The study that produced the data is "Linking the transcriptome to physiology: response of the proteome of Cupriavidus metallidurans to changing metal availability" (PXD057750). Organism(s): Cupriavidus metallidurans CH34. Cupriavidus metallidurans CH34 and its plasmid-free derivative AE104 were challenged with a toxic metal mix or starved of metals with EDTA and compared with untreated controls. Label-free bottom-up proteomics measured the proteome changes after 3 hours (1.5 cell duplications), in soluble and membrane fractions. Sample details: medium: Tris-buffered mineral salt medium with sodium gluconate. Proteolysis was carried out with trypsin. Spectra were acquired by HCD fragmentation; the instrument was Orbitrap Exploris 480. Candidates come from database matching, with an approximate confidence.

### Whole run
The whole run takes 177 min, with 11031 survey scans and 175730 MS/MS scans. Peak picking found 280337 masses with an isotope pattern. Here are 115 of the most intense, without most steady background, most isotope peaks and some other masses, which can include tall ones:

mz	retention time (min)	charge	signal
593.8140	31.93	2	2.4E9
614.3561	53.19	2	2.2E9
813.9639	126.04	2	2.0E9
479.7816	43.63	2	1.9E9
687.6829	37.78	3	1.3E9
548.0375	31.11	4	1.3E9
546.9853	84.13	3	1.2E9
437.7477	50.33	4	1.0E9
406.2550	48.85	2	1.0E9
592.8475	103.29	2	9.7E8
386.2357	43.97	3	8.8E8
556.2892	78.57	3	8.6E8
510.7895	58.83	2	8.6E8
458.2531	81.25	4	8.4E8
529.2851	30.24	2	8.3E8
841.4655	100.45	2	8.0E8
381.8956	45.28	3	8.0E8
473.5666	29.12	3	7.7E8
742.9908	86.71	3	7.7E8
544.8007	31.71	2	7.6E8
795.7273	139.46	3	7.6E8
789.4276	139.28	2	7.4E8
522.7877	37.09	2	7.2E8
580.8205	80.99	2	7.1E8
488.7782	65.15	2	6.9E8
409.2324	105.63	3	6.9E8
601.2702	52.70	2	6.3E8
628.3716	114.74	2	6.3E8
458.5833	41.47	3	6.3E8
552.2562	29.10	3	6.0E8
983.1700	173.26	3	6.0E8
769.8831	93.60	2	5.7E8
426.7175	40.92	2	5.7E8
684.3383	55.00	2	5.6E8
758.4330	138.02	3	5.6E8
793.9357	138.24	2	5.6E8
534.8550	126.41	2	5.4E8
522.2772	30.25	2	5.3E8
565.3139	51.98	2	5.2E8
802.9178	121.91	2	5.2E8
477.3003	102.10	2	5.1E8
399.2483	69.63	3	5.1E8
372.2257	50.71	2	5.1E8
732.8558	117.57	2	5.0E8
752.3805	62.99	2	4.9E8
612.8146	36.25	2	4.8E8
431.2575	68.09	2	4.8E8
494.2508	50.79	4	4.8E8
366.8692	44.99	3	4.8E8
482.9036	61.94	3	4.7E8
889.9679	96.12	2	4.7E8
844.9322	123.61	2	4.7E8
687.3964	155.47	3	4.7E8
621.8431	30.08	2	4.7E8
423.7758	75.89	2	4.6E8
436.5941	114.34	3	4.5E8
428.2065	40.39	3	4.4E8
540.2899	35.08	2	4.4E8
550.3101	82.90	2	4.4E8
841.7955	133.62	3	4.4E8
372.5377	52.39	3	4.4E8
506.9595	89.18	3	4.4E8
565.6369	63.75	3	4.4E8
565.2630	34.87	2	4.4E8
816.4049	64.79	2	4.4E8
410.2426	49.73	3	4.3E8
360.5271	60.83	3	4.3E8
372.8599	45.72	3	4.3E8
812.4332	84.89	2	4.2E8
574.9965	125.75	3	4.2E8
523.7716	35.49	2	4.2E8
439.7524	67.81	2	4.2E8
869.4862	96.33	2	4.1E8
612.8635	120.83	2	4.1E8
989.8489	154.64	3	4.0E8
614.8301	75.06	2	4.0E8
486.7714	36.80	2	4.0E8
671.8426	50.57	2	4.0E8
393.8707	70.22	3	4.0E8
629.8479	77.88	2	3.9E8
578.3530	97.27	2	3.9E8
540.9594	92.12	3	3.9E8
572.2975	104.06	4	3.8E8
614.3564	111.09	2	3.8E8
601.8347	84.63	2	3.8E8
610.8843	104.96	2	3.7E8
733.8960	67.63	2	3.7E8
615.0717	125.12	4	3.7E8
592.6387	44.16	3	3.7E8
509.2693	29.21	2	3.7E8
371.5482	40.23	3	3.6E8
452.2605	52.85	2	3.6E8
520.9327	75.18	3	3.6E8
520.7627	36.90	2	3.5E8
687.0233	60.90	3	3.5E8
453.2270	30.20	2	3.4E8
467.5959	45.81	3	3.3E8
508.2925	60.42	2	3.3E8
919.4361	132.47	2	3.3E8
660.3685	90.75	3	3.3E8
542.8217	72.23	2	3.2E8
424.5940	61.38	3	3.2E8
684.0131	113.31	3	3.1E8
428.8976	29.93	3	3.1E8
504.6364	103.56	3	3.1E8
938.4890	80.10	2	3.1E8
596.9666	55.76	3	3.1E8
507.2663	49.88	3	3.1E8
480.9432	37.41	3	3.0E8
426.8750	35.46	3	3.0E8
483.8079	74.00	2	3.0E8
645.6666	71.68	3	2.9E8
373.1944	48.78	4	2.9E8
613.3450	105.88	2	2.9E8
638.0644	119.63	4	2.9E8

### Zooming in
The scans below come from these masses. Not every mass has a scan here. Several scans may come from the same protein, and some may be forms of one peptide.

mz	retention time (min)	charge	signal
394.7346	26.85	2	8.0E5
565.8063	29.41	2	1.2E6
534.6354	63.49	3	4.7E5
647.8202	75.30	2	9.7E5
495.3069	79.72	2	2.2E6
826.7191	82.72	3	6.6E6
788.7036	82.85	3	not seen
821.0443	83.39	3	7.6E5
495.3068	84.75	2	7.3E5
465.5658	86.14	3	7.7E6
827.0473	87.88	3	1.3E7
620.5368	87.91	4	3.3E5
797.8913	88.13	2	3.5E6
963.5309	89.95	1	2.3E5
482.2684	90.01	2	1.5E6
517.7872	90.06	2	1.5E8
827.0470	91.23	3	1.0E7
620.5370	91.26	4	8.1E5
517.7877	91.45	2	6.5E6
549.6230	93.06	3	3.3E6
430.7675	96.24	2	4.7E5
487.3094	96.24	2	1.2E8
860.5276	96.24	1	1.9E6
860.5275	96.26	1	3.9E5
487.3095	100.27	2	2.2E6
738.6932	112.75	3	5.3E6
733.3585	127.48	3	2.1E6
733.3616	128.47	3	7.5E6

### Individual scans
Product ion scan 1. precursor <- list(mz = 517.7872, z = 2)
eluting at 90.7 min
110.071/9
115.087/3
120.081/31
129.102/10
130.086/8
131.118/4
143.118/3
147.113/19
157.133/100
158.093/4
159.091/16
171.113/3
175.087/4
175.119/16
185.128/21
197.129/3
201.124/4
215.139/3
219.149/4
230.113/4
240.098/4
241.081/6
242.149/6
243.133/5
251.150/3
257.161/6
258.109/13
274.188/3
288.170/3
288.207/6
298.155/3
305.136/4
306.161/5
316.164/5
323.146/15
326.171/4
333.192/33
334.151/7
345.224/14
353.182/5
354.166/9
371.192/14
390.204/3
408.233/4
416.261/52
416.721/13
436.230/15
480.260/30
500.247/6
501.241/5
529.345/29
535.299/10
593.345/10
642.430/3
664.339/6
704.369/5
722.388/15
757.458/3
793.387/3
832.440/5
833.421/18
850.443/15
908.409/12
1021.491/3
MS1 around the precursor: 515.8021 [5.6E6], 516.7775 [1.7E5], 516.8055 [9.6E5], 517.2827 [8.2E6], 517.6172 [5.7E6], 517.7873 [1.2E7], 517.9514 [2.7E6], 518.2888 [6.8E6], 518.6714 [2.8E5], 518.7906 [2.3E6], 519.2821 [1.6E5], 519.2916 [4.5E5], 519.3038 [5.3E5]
Matches: {"ALQEIFWK": "near certain, 99%"}
Protein: Periplasmic L-asparaginase II (ansB, Q1LN10)
Labelled peaks: imm(F) (120.08), y1-H2O+ (129.10), y1-NH3+ (130.09), y1+ (147.11), a2+ (157.13), imm(W) (159.09), b2+ (185.13), int. EI-CO (215.14), int. QE-CO (230.11), int. QE-H2O (240.10), int. LQ (242.15), int. EI (243.13), int. QE (258.11), y2-NH3+ (316.16), y2+ (333.19), y5-NH3++ (353.18), int. LQE (371.19), int. EIF (390.20), y6-H2O++ (416.72), y3+ (480.26), y4+ (593.35), y5+ (722.39), y6-H2O+ (832.44), y6-NH3+ (833.42), y6+ (850.44)
Further peaks fit a co-eluting peptide: GQHLVEEDLLAAVR/3 at m/z 517.28, with y1+ (175.12), y2+ (274.19), b3+ (323.15), y3+ (345.22), y4+ (416.26), b4+ (436.23), y5+ (529.35), b5+ (535.30), y6+ (642.43), b6+ (664.34), y7+ (757.46), b7+ (793.39), b8+ (908.41), b9+ (1021.49)

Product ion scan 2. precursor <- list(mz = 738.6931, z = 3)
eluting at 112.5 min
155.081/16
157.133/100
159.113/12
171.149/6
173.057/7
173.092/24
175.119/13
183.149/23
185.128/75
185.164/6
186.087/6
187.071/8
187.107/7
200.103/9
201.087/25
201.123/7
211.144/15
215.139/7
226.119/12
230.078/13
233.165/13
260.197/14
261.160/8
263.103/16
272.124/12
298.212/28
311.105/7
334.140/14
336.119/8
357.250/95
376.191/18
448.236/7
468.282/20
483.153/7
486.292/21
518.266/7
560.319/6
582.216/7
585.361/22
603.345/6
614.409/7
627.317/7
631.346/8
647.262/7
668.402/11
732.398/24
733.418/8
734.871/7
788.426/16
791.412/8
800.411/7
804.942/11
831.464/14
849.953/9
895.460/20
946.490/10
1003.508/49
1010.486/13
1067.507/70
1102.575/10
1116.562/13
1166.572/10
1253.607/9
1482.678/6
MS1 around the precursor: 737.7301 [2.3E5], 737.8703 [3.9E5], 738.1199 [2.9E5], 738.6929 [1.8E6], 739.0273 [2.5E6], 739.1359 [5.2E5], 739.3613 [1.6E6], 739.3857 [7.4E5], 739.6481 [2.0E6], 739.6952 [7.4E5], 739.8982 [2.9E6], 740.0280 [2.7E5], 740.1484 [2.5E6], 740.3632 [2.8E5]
Matches: {"AIIFDATGN(deam)GSVGDYM(ox)VEPLK": "very likely, 95%"}
Protein: Periplasmic L-asparaginase II (ansB, Q1LN10)
Labelled peaks: int. AT-H2O (155.08), a2+ (157.13), int. SV-CO (159.11), int. GN(deam) (173.06), int. AT (173.09), int. PL-CO (183.15), b2+ (185.13), int. DA (187.07), int. SV (187.11), int. PL (211.14), int. GN(deam)G (230.08), int. IF-CO (233.17), y2+ (260.20), int. IF (261.16), int. FD (263.10), int. VGD (272.12), b3+ (298.21), int. YM(ox) (311.11), int. FDA (334.14), int. GDY (336.12), y3+ (357.25), y7++ (448.24), y4-H2O+ (468.28), int. GDYM(ox) (483.15), y4+ (486.29), y5+ (585.36), b6+ (631.35), y6-CH4SO+ (668.40), b7+ (732.40), y7-CH4SO+ (831.46), y7+ (895.46), y8-CH4SO+ (946.49), y9-CH4SO+ (1003.51), y8+ (1010.49), y9+ (1067.51), y10-CH4SO+ (1102.58), y10+ (1166.57), y11+ (1253.61), b15+ (1482.68)

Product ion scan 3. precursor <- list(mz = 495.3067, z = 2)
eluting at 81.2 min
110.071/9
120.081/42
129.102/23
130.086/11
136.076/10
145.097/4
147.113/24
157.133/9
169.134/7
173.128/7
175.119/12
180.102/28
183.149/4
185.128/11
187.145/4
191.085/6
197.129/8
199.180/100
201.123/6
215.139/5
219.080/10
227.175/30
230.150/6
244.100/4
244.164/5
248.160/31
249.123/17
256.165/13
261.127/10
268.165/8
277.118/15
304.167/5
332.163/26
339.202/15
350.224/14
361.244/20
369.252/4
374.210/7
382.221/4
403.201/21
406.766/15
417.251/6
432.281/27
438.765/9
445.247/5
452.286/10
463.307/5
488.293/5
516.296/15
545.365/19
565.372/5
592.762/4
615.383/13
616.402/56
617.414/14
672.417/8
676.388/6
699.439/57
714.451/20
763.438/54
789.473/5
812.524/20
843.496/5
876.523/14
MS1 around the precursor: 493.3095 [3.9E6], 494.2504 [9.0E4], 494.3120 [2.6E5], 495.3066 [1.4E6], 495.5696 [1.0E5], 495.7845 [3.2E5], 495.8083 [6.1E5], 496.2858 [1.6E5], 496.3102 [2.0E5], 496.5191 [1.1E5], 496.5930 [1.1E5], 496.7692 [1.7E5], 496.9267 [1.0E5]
Matches: {"ILM(ox)ALALTK": "near certain, 99%"}
Protein: Periplasmic L-asparaginase II (ansB, Q1LN10)
Labelled peaks: y1-H2O+ (129.10), y1-NH3+ (130.09), y1+ (147.11), int. AL-CO (157.13), int. AL (185.13), int. LT-CO (187.15), int. M(ox)A-CO (191.09), int. LT-H2O (197.13), a2+ (199.18), int. LT (215.14), int. M(ox)A (219.08), b2+ (227.18), y2-H2O+ (230.15), y2+ (248.16), int. ALA (256.17), int. LM(ox) (261.13), int. LM(ox)A (332.16), y7-CH4SO++ (350.22), y3+ (361.24), int. ALAL (369.25), b3+ (374.21), y7++ (382.22), int. M(ox)ALA (403.20), y8-CH4SO++ (406.77), a4+ (417.25), y4+ (432.28), y8++ (438.77), b4+ (445.25), precursor-CH4SO++ (463.31), y5+ (545.37), b6-CH4SO+ (565.37), y6+ (616.40), y7-CH4SO+ (699.44), y7+ (763.44), y8-CH4SO+ (812.52), b8+ (843.50), y8+ (876.52)

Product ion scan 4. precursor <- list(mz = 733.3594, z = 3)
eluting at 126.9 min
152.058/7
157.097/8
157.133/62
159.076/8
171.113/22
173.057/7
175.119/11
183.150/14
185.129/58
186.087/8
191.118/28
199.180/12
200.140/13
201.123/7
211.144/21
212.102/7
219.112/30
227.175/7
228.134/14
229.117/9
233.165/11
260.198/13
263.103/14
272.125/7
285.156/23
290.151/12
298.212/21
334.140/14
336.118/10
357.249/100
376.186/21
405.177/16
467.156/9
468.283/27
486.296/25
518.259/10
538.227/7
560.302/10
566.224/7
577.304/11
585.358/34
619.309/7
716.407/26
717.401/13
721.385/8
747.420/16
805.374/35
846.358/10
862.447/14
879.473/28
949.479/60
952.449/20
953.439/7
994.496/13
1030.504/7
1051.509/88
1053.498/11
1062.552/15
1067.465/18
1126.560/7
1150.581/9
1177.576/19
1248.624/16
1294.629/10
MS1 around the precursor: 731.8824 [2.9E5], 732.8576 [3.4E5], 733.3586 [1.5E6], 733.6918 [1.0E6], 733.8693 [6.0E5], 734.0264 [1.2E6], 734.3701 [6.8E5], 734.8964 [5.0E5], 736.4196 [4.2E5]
Against scan 2, the neutral mass is about 16.00 Da lighter. The peaks in common include scan 2's b2+, b3+, y2+, y3+, y4+ and y5+. Shifted by that mass: scan 2's y7+ to 879.47, y8+ to 994.50, y9+ to 1051.51, y10+ to 1150.58.
Matches: {"AIIFDATGN(deam)GSVGDYMVEPLK": "very likely, 90%"}
Protein: Periplasmic L-asparaginase II (ansB, Q1LN10)
Labelled peaks: int. VG (157.10), a2+ (157.13), int. TG (159.08), int. GN(deam) (173.06), int. PL-CO (183.15), b2+ (185.13), int. II-CO (199.18), int. VE-CO (201.12), int. PL (211.14), int. II (227.18), int. VE (229.12), y2+ (260.20), int. FD (263.10), int. VGD (272.13), b3+ (298.21), int. FDA (334.14), int. GDY (336.12), y3+ (357.25), int. IFD (376.19), int. GDYM (467.16), y4-H2O+ (468.28), y4+ (486.30), b5+ (560.30), y5+ (585.36), y11++ (619.31), y6+ (716.41), y7-NH3+ (862.45), y7+ (879.47), y8+ (994.50), b11-H2O+ (1030.50), y9+ (1051.51), y10+ (1150.58), y12+ (1294.63)

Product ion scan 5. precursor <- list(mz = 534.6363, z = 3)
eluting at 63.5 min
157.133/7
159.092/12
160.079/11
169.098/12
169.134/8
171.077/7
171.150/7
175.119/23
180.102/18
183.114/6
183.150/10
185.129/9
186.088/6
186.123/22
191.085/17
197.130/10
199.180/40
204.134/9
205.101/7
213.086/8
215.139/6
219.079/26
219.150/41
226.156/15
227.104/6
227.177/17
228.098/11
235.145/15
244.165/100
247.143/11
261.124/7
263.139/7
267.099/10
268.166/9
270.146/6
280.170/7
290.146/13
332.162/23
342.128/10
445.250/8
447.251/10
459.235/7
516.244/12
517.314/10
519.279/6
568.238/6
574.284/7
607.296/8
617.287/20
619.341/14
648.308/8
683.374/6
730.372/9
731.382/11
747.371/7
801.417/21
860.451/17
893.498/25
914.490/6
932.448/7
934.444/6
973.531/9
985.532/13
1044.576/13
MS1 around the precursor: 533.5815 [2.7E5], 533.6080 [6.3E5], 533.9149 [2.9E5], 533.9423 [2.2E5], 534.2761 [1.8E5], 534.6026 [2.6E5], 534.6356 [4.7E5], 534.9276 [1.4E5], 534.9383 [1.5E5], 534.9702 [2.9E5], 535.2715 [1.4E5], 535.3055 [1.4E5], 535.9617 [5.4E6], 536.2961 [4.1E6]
Compared with scan 3, the neutral mass is about 612.29 Da heavier. Shared peaks include scan 3's b2+ and b4+. Shifted by that mass: scan 3's y2+ to 860.45 (y7+ here), y3+ to 973.53 (y8+ here), y4+ to 1044.58 (y9+ here).
Matches: {"ILM(ox)ALALTK(cam)TNDPK": "likely, 75%", "something else": "long shot, 25%"}
Protein: Periplasmic L-asparaginase II (ansB, Q1LN10), if the peptide is right
Labelled peaks: y3++ (180.10), a2+ (199.18), y2-H2O+ (226.16), b2+ (227.18), y2+ (244.17), b4+ (445.25), int. K(cam)TND (516.24), y5+ (574.28), y7+ (860.45), y8+ (973.53), y9+ (1044.58)

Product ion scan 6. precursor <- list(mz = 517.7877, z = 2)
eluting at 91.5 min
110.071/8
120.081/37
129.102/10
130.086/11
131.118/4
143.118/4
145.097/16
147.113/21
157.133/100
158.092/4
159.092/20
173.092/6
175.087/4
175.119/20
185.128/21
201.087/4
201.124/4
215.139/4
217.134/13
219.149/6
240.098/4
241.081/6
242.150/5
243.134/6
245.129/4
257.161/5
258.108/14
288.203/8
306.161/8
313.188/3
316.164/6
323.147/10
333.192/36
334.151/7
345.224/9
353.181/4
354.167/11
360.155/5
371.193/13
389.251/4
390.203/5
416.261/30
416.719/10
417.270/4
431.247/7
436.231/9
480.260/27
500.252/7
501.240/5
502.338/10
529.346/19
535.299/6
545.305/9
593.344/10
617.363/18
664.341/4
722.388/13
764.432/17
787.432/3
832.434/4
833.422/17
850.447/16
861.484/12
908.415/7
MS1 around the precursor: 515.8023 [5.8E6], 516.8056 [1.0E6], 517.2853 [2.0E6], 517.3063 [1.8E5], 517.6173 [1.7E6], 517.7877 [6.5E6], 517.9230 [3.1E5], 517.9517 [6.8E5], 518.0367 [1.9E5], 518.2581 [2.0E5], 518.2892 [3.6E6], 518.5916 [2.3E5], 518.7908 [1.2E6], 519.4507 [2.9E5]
The same precursor as scan 1. The peaks in common include scan 1's b2+, y1+, y2+, y3+, y4+, y5+ and y6+.
Matches: {"ALQEIFWK": "near certain, 99%"}
Protein: Periplasmic L-asparaginase II (ansB, Q1LN10)
Labelled peaks: imm(F) (120.08), y1-H2O+ (129.10), y1-NH3+ (130.09), y1+ (147.11), a2+ (157.13), imm(W) (159.09), b2+ (185.13), int. EI-CO (215.14), int. QE-H2O (240.10), int. LQ (242.15), int. EI (243.13), int. QE (258.11), b3+ (313.19), y2-NH3+ (316.16), y2+ (333.19), y5-NH3++ (353.18), int. LQE (371.19), int. EIF (390.20), y6-H2O++ (416.72), y3+ (480.26), y4+ (593.34), y5+ (722.39), y6-H2O+ (832.43), y6-NH3+ (833.42), y6+ (850.45)
Further peaks fit a co-eluting peptide: GQHLVEEDLLAAVR/3 at m/z 517.28, with y1+ (175.12), b3+ (323.15), y3+ (345.22), y4+ (416.26), b4+ (436.23), y5+ (529.35), b5+ (535.30), b6+ (664.34), b8+ (908.42)

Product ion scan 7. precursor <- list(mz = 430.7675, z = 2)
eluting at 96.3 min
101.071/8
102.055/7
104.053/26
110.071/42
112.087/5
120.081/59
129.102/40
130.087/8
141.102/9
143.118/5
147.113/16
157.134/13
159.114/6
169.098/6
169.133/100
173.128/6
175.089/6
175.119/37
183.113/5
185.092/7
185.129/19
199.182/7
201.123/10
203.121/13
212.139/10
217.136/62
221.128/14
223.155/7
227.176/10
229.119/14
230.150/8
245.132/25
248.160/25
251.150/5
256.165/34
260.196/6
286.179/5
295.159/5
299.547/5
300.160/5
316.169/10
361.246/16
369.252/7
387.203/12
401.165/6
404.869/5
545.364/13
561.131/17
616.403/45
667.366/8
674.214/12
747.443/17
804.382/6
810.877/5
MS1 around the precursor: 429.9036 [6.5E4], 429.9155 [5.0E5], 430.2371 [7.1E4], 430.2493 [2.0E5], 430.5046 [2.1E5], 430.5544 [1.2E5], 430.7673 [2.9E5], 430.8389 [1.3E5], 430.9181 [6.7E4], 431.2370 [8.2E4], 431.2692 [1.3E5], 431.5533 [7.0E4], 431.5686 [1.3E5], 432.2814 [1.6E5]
Compared with scan 3, the neutral mass is about 129.08 Da lighter. Recurring here: that scan's y1+, y2+, y3+, y5+ and y6+. Shifted by that mass: that scan's b3+ to 245.13 (b2+ here), b4+ to 316.17 (b3+ here), y8+ to 747.44 (y7+ here).
Matches: {"LMALALTK": "near certain, 99%"}
Protein: Periplasmic L-asparaginase II (ansB, Q1LN10)
Labelled peaks: imm(M) (104.05), y1-H2O+ (129.10), y1-NH3+ (130.09), y1+ (147.11), a2+ (217.14), y2-H2O+ (230.15), b2+ (245.13), y2+ (248.16), int. ALA (256.17), int. ALT (286.18), b3+ (316.17), y3+ (361.25), int. ALAL (369.25), int. MALA (387.20), y5+ (545.36), y6+ (616.40), y7+ (747.44)

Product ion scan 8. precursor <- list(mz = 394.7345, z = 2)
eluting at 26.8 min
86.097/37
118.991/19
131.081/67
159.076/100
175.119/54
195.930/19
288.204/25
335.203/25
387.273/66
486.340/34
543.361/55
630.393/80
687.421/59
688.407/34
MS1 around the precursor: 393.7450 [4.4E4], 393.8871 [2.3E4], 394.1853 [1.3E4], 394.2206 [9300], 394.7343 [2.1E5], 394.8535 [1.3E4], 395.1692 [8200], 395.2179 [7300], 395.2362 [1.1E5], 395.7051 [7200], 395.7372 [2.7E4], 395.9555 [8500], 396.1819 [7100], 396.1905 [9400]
Matches: {"TGSGVVIR": "near certain, 99%"}
Protein: Periplasmic L-asparaginase II (ansB, Q1LN10)
Labelled peaks: imm(L/I) (86.10), a2+ (131.08), b2+ (159.08), y1+ (175.12), y2+ (288.20), y7-H2O++ (335.20), y3+ (387.27), y4+ (486.34), y5+ (543.36), y6+ (630.39), y7+ (687.42)

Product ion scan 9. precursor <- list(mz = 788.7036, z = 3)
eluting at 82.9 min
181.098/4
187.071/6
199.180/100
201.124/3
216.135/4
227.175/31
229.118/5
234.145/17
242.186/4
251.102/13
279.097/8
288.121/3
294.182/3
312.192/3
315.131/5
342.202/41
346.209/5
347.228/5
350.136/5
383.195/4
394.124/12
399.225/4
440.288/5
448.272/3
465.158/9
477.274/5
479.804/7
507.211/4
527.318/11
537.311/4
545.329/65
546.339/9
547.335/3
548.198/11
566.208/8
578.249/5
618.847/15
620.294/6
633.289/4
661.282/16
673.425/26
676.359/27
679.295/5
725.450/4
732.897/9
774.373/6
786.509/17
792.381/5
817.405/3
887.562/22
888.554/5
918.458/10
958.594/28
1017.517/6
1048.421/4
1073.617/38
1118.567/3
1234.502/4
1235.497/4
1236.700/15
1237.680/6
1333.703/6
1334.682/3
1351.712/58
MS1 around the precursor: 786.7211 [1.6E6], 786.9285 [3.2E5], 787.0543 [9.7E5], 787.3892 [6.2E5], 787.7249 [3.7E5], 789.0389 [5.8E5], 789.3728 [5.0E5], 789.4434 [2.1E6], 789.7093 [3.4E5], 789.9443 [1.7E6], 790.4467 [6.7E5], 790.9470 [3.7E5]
Matches: {"GEQPDDKYDWIVTDDQIAQK": "very likely, 85%", "something else": "long shot, 15%"}
Protein: Periplasmic L-asparaginase II (ansB, Q1LN10)
Labelled peaks: b2+ (187.07), y5++ (294.18), b3+ (315.13), y3+ (346.21), y7+ (817.41), y8+ (918.46), y9+ (1017.52), b9+ (1048.42), b10+ (1234.50), b10+ M+1 (1235.50)

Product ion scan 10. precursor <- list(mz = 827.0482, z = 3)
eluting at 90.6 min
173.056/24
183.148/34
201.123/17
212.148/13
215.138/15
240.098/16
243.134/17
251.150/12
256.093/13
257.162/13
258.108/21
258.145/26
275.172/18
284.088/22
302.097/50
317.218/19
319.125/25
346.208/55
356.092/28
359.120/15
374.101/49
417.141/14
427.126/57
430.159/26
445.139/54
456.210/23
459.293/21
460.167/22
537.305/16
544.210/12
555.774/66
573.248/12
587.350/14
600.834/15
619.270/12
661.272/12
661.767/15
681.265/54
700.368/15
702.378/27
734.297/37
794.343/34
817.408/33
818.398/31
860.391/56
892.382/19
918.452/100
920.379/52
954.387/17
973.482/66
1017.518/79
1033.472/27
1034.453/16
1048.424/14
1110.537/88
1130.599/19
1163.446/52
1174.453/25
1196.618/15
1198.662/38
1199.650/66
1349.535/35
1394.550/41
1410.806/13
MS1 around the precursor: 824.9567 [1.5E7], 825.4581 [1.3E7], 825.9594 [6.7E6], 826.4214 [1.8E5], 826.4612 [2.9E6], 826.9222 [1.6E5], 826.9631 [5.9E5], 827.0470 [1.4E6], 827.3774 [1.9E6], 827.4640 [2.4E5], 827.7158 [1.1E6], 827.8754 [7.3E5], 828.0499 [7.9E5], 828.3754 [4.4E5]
Compared with scan 9, the neutral mass is about 115.03 Da heavier. Recurring here: scan 9's y3+, y7+, y8+ and y9+. Moved by the same mass: scan 9's b2+ to 302.10 (b3+ here), b3+ to 430.16 (b4+ here), b9+ to 1163.45 (b10+ here), b10+ to 1349.54 (b11+ here).
Matches: {"N(deam)GEQPDDKYDWIVTDDQIAQK": "near certain, 98%"}
Protein: Periplasmic L-asparaginase II (ansB, Q1LN10)
Labelled peaks: b2+ (173.06), y2-H2O+ (257.16), y2-NH3+ (258.15), y2+ (275.17), b3-H2O+ (284.09), b3+ (302.10), y3+ (346.21), int. DDQ (359.12), b4+ (430.16), int. PDDK (456.21), y4+ (459.29), int. TDDQ (460.17), y5+ (587.35), int. PDDKY (619.27), y6+ (702.38), int. PDDKYD (734.30), y7+ (817.41), y8+ (918.45), y9+ (1017.52), b9+ (1048.42), y10+ (1130.60), b10+ (1163.45), b11+ (1349.54)

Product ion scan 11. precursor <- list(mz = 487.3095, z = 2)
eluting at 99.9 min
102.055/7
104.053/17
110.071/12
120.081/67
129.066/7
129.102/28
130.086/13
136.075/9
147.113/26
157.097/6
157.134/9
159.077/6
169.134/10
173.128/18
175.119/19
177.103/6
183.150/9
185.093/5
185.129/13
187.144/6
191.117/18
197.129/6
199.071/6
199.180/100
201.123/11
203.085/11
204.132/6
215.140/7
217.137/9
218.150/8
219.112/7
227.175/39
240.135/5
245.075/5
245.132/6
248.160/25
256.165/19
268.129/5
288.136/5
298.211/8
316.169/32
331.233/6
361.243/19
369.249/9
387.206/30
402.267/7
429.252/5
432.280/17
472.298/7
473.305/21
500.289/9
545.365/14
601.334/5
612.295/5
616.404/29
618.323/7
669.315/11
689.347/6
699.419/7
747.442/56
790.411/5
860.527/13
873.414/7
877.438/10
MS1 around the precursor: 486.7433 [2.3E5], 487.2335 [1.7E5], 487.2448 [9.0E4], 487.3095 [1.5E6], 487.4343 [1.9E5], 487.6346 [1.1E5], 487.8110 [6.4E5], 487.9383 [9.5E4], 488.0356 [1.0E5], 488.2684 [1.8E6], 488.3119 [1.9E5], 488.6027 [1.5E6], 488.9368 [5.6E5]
Compared with scan 3, this peptide measures about 15.99 Da lighter. Recurring here: that scan's b2+, y1+, y2+, y3+, y4+, y5+ and y6+. Moved by the same mass: that scan's b4+ to 429.25, y7+ to 747.44, y8+ to 860.53.
Matches: {"ILMALALTK": "near certain, 99%"}
Protein: Periplasmic L-asparaginase II (ansB, Q1LN10)
Labelled peaks: imm(M) (104.05), y1-H2O+ (129.10), y1-NH3+ (130.09), y1+ (147.11), a2+ (199.18), b2+ (227.18), y2+ (248.16), int. ALA (256.17), int. LAL (298.21), int. LMA (316.17), y3+ (361.24), int. ALAL (369.25), int. MALA (387.21), b4+ (429.25), y4+ (432.28), y5+ (545.37), y6+ (616.40), y7+ (747.44), y8+ (860.53)

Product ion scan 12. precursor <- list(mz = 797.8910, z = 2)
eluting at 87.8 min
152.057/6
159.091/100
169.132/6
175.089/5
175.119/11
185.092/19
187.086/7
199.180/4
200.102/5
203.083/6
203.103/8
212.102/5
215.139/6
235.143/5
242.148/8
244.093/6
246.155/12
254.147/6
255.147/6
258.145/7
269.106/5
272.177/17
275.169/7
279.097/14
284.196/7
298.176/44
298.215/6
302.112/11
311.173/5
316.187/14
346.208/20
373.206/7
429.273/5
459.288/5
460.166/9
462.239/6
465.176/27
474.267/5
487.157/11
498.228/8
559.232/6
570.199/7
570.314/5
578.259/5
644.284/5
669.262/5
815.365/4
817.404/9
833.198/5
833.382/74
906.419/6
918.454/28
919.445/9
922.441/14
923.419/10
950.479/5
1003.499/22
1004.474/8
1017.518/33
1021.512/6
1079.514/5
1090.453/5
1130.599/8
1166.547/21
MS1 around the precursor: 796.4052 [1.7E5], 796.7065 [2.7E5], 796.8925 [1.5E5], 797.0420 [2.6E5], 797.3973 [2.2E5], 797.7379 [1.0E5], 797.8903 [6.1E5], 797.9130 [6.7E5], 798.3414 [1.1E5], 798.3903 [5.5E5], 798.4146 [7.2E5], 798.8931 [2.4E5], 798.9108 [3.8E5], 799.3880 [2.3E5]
Against scan 9, the neutral mass is about 769.32 Da lighter. Recurring here: that scan's y3+, y7+, y8+ and y9+. Shifted by that mass: that scan's b9+ to 279.10 (b2+ here), b10+ to 465.18 (b3+ here).
Matches: {"YDWIVTDDQIAQK": "near certain, 99%"}
Protein: Periplasmic L-asparaginase II (ansB, Q1LN10)
Labelled peaks: imm(W) (159.09), y2-NH3+ (258.15), y2+ (275.17), b2+ (279.10), y3+ (346.21), y4+ (459.29), int. TDDQ (460.17), b3+ (465.18), b4+ (578.26), y7+ (817.40), y8+ (918.45), y9+ (1017.52), y10+ (1130.60)

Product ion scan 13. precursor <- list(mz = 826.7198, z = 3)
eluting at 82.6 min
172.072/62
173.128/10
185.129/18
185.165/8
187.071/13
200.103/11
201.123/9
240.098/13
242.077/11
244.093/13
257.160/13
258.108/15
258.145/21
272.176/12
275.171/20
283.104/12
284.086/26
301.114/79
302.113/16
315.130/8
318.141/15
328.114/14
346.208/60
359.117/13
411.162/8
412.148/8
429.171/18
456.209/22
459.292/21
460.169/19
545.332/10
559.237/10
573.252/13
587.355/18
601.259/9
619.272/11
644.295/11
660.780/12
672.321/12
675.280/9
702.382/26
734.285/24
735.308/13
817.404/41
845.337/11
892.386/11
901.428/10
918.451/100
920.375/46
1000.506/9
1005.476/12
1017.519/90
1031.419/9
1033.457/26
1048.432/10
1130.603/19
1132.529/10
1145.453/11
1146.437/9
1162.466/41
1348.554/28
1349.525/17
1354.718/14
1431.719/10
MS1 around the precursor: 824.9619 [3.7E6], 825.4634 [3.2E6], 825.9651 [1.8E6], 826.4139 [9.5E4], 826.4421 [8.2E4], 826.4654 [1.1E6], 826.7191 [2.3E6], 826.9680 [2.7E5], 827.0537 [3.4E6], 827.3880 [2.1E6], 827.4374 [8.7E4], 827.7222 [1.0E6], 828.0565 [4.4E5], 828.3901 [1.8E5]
Compared with scan 10, the neutral mass is about 0.99 Da lighter. Shared peaks include scan 10's y3+, y4+, y5+, y6+, y7+, y8+, y9+ and y10+. Shifted by that mass: scan 10's b2+ to 172.07, b3+ to 301.11, b4+ to 429.17, b10+ to 1162.47, b11+ to 1348.55.
Matches: {"NGEQPDDKYDWIVTDDQIAQK": "near certain, 99%"}
Protein: Periplasmic L-asparaginase II (ansB, Q1LN10)
Labelled peaks: b2+ (172.07), int. VT-CO (173.13), int. IA (185.13), int. GE (187.07), int. AQ (200.10), int. VT (201.12), int. EQ-H2O (240.10), int. DQ (244.09), y2-H2O+ (257.16), int. EQ (258.11), y2-NH3+ (258.15), y2+ (275.17), b3-H2O+ (283.10), b3-NH3+ (284.09), b3+ (301.11), int. DW (302.11), int. GEQ (315.13), int. PDD (328.11), y3+ (346.21), int. DDQ (359.12), b4-H2O+ (411.16), b4-NH3+ (412.15), b4+ (429.17), int. PDDK (456.21), y4+ (459.29), int. TDDQ (460.17), y5+ (587.36), int. PDDKY (619.27), y6+ (702.38), y7+ (817.40), y8-NH3+ (901.43), y8+ (918.45), y9+ (1017.52), y10+ (1130.60), b10+ (1162.47), b11+ (1348.55), y12+ (1431.72)

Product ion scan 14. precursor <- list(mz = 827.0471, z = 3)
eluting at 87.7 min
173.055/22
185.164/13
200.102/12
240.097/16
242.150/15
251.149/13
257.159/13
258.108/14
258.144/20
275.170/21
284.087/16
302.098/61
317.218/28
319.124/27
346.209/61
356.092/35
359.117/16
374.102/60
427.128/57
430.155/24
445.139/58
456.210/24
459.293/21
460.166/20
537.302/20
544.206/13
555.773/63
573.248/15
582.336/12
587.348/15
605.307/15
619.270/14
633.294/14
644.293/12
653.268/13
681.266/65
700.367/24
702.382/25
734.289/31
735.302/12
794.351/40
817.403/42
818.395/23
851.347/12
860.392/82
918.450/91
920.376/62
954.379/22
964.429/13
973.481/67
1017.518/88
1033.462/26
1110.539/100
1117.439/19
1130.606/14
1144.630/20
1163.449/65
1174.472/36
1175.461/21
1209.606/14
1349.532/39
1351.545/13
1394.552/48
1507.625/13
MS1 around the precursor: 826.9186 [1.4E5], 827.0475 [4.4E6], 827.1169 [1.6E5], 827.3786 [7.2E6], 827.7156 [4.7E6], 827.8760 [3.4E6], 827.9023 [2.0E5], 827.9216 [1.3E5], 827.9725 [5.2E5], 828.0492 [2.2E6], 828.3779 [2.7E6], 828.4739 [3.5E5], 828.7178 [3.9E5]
Same precursor as scan 10, but 3 min earlier. Shared peaks include that scan's y3+, y4+, y5+, y6+, y7+, y8+, y9+ and y10+.
Matches: {"N(deam)GEQPDDKYDWIVTDDQIAQK": "near certain, 98%"}
Protein: Periplasmic L-asparaginase II (ansB, Q1LN10)
Labelled peaks: b2+ (173.06), y2-H2O+ (257.16), y2-NH3+ (258.14), y2+ (275.17), b3-H2O+ (284.09), b3+ (302.10), y3+ (346.21), int. DDQ (359.12), b4+ (430.16), int. PDDK (456.21), y4+ (459.29), int. TDDQ (460.17), y5+ (587.35), int. PDDKY (619.27), y6+ (702.38), y7+ (817.40), y8+ (918.45), y9+ (1017.52), y10+ (1130.61), b10+ (1163.45), b11+ (1349.53)

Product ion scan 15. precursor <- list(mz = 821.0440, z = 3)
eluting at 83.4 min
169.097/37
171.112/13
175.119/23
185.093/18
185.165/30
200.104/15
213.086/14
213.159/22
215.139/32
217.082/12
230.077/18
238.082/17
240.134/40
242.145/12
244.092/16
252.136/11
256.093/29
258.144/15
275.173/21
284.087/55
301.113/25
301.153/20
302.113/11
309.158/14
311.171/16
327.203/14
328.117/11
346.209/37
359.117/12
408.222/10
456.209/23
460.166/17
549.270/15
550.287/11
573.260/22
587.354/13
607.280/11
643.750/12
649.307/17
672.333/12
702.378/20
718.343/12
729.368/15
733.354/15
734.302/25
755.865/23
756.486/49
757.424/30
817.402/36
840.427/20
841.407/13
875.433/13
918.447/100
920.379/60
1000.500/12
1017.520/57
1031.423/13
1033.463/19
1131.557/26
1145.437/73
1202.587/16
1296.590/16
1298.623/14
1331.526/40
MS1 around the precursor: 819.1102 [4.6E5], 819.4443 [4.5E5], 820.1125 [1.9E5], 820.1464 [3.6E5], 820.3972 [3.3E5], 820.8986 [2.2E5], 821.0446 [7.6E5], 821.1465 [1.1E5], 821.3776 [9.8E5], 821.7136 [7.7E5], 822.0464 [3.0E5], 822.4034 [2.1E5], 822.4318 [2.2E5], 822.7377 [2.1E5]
Matches: {"N(-nh3)GEQPDDKYDWIVTDDQIAQK": "toss-up, 45%", "NGEQ(-nh3)PDDKYDWIVTDDQIAQK": "long shot, 20%", "something else": "long shot, 35%"}
Positional isomers that this scan does not fully resolve.
Protein: Periplasmic L-asparaginase II (ansB, Q1LN10), if the peptide is right
Labelled peaks for the leading candidate: a3+ (256.09), y2-NH3+ (258.14), y2+ (275.17), b3+ (284.09), y3+ (346.21), int. DDQ (359.12), int. PDDK (456.21), int. TDDQ (460.17), y5+ (587.35), y6+ (702.38), int. PDDKYD (734.30), y7+ (817.40), y8+ (918.45), y9-NH3+ (1000.50), y9+ (1017.52), b10+ (1145.44), b11+ (1331.53)

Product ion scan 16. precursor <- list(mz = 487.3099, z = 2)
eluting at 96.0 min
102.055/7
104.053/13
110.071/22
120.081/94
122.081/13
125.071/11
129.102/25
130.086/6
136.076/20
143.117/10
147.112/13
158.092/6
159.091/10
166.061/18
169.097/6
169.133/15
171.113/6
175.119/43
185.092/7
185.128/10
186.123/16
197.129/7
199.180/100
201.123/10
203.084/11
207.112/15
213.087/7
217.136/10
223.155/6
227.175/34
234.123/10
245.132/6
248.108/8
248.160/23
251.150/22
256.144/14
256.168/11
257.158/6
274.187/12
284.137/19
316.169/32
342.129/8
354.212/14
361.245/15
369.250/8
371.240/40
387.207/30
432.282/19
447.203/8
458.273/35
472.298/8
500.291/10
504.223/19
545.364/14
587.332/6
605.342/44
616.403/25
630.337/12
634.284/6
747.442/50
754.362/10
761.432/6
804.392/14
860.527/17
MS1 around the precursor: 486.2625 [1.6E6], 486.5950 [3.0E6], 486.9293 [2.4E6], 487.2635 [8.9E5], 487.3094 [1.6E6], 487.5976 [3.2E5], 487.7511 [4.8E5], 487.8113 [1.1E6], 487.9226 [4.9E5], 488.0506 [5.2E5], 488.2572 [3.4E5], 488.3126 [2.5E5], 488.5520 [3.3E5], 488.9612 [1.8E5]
The same precursor as scan 11, but 4 min earlier. The peaks in common include scan 11's y1+, y2+, y3+, y4+, y5+, y6+, y7+ and y8+.
Matches: {"ILMALALTK": "near certain, 99%"}
Protein: Periplasmic L-asparaginase II (ansB, Q1LN10)
Labelled peaks: imm(M) (104.05), y1-H2O+ (129.10), y1-NH3+ (130.09), y1+ (147.11), a2+ (199.18), b2+ (227.18), y2+ (248.16), int. LMA (316.17), y3+ (361.25), int. ALAL (369.25), int. MALA (387.21), y4+ (432.28), y5+ (545.36), y6+ (616.40), y7+ (747.44), y8+ (860.53)

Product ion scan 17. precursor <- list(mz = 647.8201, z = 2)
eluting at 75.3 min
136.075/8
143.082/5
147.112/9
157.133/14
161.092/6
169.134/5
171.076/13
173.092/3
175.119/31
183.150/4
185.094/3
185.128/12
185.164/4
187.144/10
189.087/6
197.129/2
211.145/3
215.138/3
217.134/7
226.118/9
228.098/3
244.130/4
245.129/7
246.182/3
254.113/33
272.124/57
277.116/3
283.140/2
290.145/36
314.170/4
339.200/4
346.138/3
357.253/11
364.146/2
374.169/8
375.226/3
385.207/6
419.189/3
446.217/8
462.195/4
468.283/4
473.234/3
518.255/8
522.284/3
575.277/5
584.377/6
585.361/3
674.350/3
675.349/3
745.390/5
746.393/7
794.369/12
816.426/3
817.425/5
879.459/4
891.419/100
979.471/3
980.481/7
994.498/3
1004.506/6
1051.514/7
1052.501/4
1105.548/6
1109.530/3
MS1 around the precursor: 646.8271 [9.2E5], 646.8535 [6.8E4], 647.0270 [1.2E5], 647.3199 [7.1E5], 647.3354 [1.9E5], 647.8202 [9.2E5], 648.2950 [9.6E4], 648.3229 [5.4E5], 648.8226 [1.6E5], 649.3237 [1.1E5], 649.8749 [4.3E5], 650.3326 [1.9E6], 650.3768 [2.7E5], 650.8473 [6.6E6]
Relative to scan 4, this peptide measures about 903.43 Da lighter. Recurring here: that scan's y3+, y5+, y7+, y8+ and y9+.
Matches: {"GSVGDYMVEPLK": "likely, 80%", "something else": "long shot, 20%"}
Protein: Periplasmic L-asparaginase II (ansB, Q1LN10), if the peptide is right
Labelled peaks: imm(Y) (136.08), y1+ (147.11), b3-H2O+ (226.12), b3+ (244.13), b4-H2O+ (283.14), y3+ (357.25), y4-H2O+ (468.28), y5+ (585.36), y7+ (879.46), y8+ (994.50), y9+ (1051.51)

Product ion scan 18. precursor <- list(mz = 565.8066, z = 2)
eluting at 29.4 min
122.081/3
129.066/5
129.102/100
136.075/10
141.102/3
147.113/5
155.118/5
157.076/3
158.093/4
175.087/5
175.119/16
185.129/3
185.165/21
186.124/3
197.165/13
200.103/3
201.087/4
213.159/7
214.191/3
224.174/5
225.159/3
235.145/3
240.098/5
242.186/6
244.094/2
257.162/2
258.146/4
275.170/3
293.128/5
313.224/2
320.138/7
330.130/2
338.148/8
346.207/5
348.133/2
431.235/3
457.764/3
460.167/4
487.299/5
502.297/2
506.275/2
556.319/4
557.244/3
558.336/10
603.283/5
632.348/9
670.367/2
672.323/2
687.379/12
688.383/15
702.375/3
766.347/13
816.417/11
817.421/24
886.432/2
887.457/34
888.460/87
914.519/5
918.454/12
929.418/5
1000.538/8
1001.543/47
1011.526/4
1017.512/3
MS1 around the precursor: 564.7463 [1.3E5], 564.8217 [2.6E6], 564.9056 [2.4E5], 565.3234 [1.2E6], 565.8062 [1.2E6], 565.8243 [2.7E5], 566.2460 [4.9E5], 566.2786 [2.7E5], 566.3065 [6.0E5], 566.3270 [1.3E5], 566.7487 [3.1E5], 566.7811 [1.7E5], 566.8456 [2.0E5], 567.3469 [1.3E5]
Relative to scan 12, the neutral mass is about 464.17 Da lighter. Shared peaks include that scan's y2+, y3+, y8+ and y9+.
Matches: {"IVTDDQIAQK": "very likely, 90%"}
Protein: Periplasmic L-asparaginase II (ansB, Q1LN10)
Labelled peaks: y1-H2O+ (129.10), y1+ (147.11), a2+ (185.17), b2+ (213.16), y2-H2O+ (257.16), y2-NH3+ (258.15), y2+ (275.17), y3+ (346.21), b6+ (672.32), y6+ (702.38), y8+ (918.45), y9+ (1017.51)

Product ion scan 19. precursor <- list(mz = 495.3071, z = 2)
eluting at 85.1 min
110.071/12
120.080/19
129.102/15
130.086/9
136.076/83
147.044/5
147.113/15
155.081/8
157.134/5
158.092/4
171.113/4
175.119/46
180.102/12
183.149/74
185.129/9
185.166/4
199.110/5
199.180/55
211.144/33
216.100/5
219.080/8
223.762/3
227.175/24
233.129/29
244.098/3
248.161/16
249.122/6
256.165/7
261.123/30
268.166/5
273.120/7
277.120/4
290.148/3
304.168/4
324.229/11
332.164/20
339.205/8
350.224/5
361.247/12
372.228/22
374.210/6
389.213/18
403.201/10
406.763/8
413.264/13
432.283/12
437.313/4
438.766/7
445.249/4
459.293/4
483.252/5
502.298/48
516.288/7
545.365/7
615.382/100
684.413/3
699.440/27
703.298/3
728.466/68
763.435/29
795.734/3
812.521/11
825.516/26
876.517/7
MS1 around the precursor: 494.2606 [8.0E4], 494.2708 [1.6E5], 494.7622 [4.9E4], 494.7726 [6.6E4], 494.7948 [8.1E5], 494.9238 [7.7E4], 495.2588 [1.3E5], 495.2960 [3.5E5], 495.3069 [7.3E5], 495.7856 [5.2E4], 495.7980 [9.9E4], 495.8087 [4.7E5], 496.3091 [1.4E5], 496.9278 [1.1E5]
Same precursor as scan 3, but 4 min later. Recurring here: scan 3's y1+, y2+, y3+, y4+, y5+, y7+, y8+ and y8++.
Matches: {"ILM(ox)ALALTK": "near certain, 99%"}
Protein: Periplasmic L-asparaginase II (ansB, Q1LN10)
Labelled peaks: y1-H2O+ (129.10), y1-NH3+ (130.09), y1+ (147.11), a2+ (199.18), b2+ (227.18), y2+ (248.16), y3+ (361.25), b3+ (374.21), y8-CH4SO++ (406.76), y4+ (432.28), y8++ (438.77), b4+ (445.25), y5+ (545.37), y7+ (763.44), y8-CH4SO+ (812.52), y8+ (876.52)
Further peaks fit a co-eluting peptide: YPILLVDR/2 at m/z 494.79, with y1+ (175.12), b2+ (261.12), y2+ (290.15), y3+ (389.21), y4+ (502.30), y5+ (615.38), b6+ (699.44), y6+ (728.47), y7+ (825.52)

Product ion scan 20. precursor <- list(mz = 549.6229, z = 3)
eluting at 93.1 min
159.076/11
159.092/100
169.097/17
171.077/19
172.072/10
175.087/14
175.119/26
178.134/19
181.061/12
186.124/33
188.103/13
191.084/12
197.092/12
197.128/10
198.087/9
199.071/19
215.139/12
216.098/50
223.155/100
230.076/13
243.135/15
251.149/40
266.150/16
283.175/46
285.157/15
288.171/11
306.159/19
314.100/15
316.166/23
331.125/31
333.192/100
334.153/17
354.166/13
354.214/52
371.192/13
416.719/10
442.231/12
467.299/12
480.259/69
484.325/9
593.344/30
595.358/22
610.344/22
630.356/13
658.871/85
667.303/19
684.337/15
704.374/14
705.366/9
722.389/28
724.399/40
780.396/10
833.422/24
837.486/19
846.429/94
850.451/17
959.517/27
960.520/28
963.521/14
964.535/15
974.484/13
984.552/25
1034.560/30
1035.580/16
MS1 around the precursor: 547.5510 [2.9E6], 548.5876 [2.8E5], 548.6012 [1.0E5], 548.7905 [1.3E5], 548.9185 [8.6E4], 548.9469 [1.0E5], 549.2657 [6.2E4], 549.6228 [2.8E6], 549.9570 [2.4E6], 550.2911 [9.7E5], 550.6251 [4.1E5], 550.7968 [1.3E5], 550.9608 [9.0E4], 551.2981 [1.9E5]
Compared with scan 6, the neutral mass is about 612.29 Da heavier. Recurring here: scan 6's y2+, y3+, y4+, y5+ and y6+.
Matches: {"TNDPK(cam)ALQEIFWK": "very likely, 90%"}
Protein: Periplasmic L-asparaginase II (ansB, Q1LN10)
Labelled peaks: imm(W) (159.09), a2+ (188.10), b2-H2O+ (198.09), b2-NH3+ (199.07), int. EI-CO (215.14), b2+ (216.10), int. ND (230.08), int. EI (243.14), int. PK(cam) (283.18), b3-NH3+ (314.10), y2-NH3+ (316.17), b3+ (331.13), y2+ (333.19), b6-NH3++ (334.15), int. PK(cam)A (354.21), int. LQE (371.19), y6-H2O++ (416.72), int. ALQE (442.23), int. PK(cam)AL (467.30), y3+ (480.26), y4+ (593.34), int. PK(cam)ALQ (595.36), y9++ (610.34), y10++ (658.87), b6-NH3+ (667.30), b6+ (684.34), y5-H2O+ (704.37), y5-NH3+ (705.37), y5+ (722.39), int. PK(cam)ALQE (724.40), y6-NH3+ (833.42), y6+ (850.45), y7+ (963.52), y8+ (1034.56)

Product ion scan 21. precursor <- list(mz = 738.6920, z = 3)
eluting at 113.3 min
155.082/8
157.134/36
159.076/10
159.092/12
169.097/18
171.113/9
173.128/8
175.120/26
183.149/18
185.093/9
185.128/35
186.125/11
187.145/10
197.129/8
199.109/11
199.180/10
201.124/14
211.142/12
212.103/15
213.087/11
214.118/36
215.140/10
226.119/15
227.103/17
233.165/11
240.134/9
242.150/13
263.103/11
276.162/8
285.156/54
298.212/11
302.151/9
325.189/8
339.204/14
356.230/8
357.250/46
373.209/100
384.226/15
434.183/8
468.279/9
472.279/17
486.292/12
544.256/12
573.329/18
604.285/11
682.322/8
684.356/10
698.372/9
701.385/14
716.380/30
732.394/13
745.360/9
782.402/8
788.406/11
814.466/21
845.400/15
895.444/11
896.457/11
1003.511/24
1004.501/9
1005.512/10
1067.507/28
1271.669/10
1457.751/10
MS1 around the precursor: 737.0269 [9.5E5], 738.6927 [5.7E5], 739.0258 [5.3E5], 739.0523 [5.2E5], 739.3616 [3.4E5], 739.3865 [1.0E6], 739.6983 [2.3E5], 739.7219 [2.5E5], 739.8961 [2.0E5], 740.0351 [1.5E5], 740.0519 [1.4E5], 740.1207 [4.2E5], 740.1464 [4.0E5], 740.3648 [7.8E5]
The same precursor as scan 2. The peaks in common include scan 2's b2+, b3+, b7+, y3+, y4+ and y9+.
Matches: {"AIIFDATGN(deam)GSVGDYM(ox)VEPLK": "very likely, 90%"}
Protein: Periplasmic L-asparaginase II (ansB, Q1LN10)
Labelled peaks: a2+ (157.13), b2+ (185.13), b3+ (298.21), y3+ (357.25), y4-H2O+ (468.28), y4+ (486.29), b7+ (732.39), y9-CH4SO+ (1003.51), y9+ (1067.51)

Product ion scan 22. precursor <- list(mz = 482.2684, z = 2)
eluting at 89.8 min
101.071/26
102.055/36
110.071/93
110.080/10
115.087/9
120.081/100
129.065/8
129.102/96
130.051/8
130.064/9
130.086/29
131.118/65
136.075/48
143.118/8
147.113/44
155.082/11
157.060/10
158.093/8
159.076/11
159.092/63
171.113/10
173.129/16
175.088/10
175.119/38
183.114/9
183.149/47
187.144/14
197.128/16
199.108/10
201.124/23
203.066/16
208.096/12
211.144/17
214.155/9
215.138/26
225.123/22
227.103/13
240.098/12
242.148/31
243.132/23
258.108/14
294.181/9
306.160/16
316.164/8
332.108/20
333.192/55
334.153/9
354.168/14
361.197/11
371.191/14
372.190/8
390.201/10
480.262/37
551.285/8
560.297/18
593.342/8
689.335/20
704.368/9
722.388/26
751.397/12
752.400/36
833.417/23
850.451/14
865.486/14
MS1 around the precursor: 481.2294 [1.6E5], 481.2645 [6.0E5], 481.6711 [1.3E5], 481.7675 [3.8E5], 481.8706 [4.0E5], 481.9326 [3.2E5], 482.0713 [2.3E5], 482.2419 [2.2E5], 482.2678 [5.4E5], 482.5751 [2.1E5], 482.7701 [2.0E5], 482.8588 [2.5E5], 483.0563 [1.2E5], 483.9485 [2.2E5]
Compared with scan 1, this peptide measures about 71.04 Da lighter. The peaks in common include scan 1's y1+, y2+, y3+, y4+, y5+ and y6+.
Matches: {"LQEIFWK": "near certain, 99%"}
Protein: Periplasmic L-asparaginase II (ansB, Q1LN10)
Labelled peaks: imm(Q) (101.07), imm(E) (102.06), imm(F) (120.08), y1-H2O+ (129.10), y1-NH3+ (130.09), y1+ (147.11), imm(W) (159.09), a2+ (214.16), b2-NH3+ (225.12), b2+ (242.15), y2-NH3+ (316.16), y2+ (333.19), b3-NH3+ (354.17), b3+ (371.19), int. EIF-H2O (372.19), int. EIF (390.20), y3+ (480.26), y4+ (593.34), y5-H2O+ (704.37), y5+ (722.39), y6-NH3+ (833.42), y6+ (850.45)

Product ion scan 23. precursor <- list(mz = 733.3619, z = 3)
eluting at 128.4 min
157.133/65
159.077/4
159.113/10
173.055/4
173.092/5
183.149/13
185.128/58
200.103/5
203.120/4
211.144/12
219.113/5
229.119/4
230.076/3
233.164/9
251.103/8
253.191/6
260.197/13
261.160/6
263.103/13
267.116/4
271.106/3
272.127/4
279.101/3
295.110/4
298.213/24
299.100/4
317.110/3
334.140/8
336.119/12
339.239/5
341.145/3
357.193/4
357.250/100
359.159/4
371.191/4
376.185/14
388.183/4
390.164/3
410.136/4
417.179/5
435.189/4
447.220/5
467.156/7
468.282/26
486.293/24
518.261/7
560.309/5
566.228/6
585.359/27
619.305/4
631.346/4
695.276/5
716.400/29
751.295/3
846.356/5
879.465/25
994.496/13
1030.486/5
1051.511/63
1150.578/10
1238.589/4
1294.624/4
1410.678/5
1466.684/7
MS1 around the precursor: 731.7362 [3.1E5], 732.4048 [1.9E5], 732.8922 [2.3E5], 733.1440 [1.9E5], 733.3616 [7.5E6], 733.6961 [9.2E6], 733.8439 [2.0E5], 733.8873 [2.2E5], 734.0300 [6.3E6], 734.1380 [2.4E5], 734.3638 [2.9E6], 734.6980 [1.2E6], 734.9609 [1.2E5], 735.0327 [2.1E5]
The same precursor as scan 4, but 2 min later. The peaks in common include scan 4's y5+, y6+, y7+, y8+, y9+, y10+, y11++ and y12+.
Matches: {"AIIFDATGN(deam)GSVGDYMVEPLK": "very likely, 90%"}
Protein: Periplasmic L-asparaginase II (ansB, Q1LN10)
Labelled peaks: a2+ (157.13), int. TG (159.08), int. GN(deam) (173.06), int. AT (173.09), int. PL-CO (183.15), b2+ (185.13), int. PL (211.14), int. VE (229.12), int. GN(deam)G (230.08), int. IF-CO (233.16), y2+ (260.20), int. IF (261.16), int. FD (263.10), int. YM-CO (267.12), int. VGD (272.13), int. YM (295.11), b3+ (298.21), int. GN(deam)GS (317.11), int. FDA (334.14), int. GDY (336.12), y3-H2O+ (339.24), y3+ (357.25), int. N(deam)GSV (359.16), int. IFD (376.19), int. DYM (410.14), int. FDAT (435.19), int. IFDA (447.22), int. GDYM (467.16), y4-H2O+ (468.28), y4+ (486.29), b5+ (560.31), y5+ (585.36), y11++ (619.31), b6+ (631.35), y6+ (716.40), y7+ (879.47), y8+ (994.50), b11-H2O+ (1030.49), y9+ (1051.51), y10+ (1150.58), y12+ (1294.62), y14+ (1466.68)

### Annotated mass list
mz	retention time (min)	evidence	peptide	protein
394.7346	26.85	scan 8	TGSGVVIR	ansB
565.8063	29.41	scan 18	IVTDDQIAQK	ansB
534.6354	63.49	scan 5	ILM(ox)ALALTK(cam)TNDPK (uncertain)	ansB, if the peptide is right
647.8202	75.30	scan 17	GSVGDYMVEPLK (uncertain)	ansB, if the peptide is right
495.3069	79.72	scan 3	ILM(ox)ALALTK	ansB
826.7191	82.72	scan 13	NGEQPDDKYDWIVTDDQIAQK	ansB
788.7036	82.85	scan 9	GEQPDDKYDWIVTDDQIAQK	ansB
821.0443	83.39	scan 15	N(-nh3)GEQPDDKYDWIVTDDQIAQK (only a guess)	ansB, if the peptide is right
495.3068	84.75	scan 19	ILM(ox)ALALTK	ansB
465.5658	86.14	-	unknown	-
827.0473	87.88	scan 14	N(deam)GEQPDDKYDWIVTDDQIAQK	ansB
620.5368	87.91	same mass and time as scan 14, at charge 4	N(deam)GEQPDDKYDWIVTDDQIAQK	ansB
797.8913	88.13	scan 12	YDWIVTDDQIAQK	ansB
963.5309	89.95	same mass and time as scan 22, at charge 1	LQEIFWK	ansB
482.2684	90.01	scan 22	LQEIFWK	ansB
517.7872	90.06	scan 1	ALQEIFWK	ansB
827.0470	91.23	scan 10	N(deam)GEQPDDKYDWIVTDDQIAQK	ansB
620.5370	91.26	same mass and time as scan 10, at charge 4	N(deam)GEQPDDKYDWIVTDDQIAQK	ansB
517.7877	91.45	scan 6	ALQEIFWK	ansB
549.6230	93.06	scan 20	TNDPK(cam)ALQEIFWK	ansB
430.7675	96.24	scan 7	LMALALTK	ansB
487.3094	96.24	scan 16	ILMALALTK	ansB
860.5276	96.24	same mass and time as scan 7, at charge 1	LMALALTK	ansB
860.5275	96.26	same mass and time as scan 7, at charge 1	LMALALTK	ansB
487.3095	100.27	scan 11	ILMALALTK	ansB
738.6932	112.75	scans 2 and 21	AIIFDATGN(deam)GSVGDYM(ox)VEPLK	ansB
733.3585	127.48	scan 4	AIIFDATGN(deam)GSVGDYMVEPLK	ansB
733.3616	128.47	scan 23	AIIFDATGN(deam)GSVGDYMVEPLK	ansB

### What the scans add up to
- Scans 1, 2, 3, 4, 6, 7, 8, 9, 10, 11, 12, 13, 14, 16, 18, 19, 20, 21, 22 and 23: 11 peptides of Periplasmic L-asparaginase II (ansB, Q1LN10). These scans cover residues 287-307, 322-350 and 353-374 of its 375 residues. Scans 5, 15 and 17 may belong here too.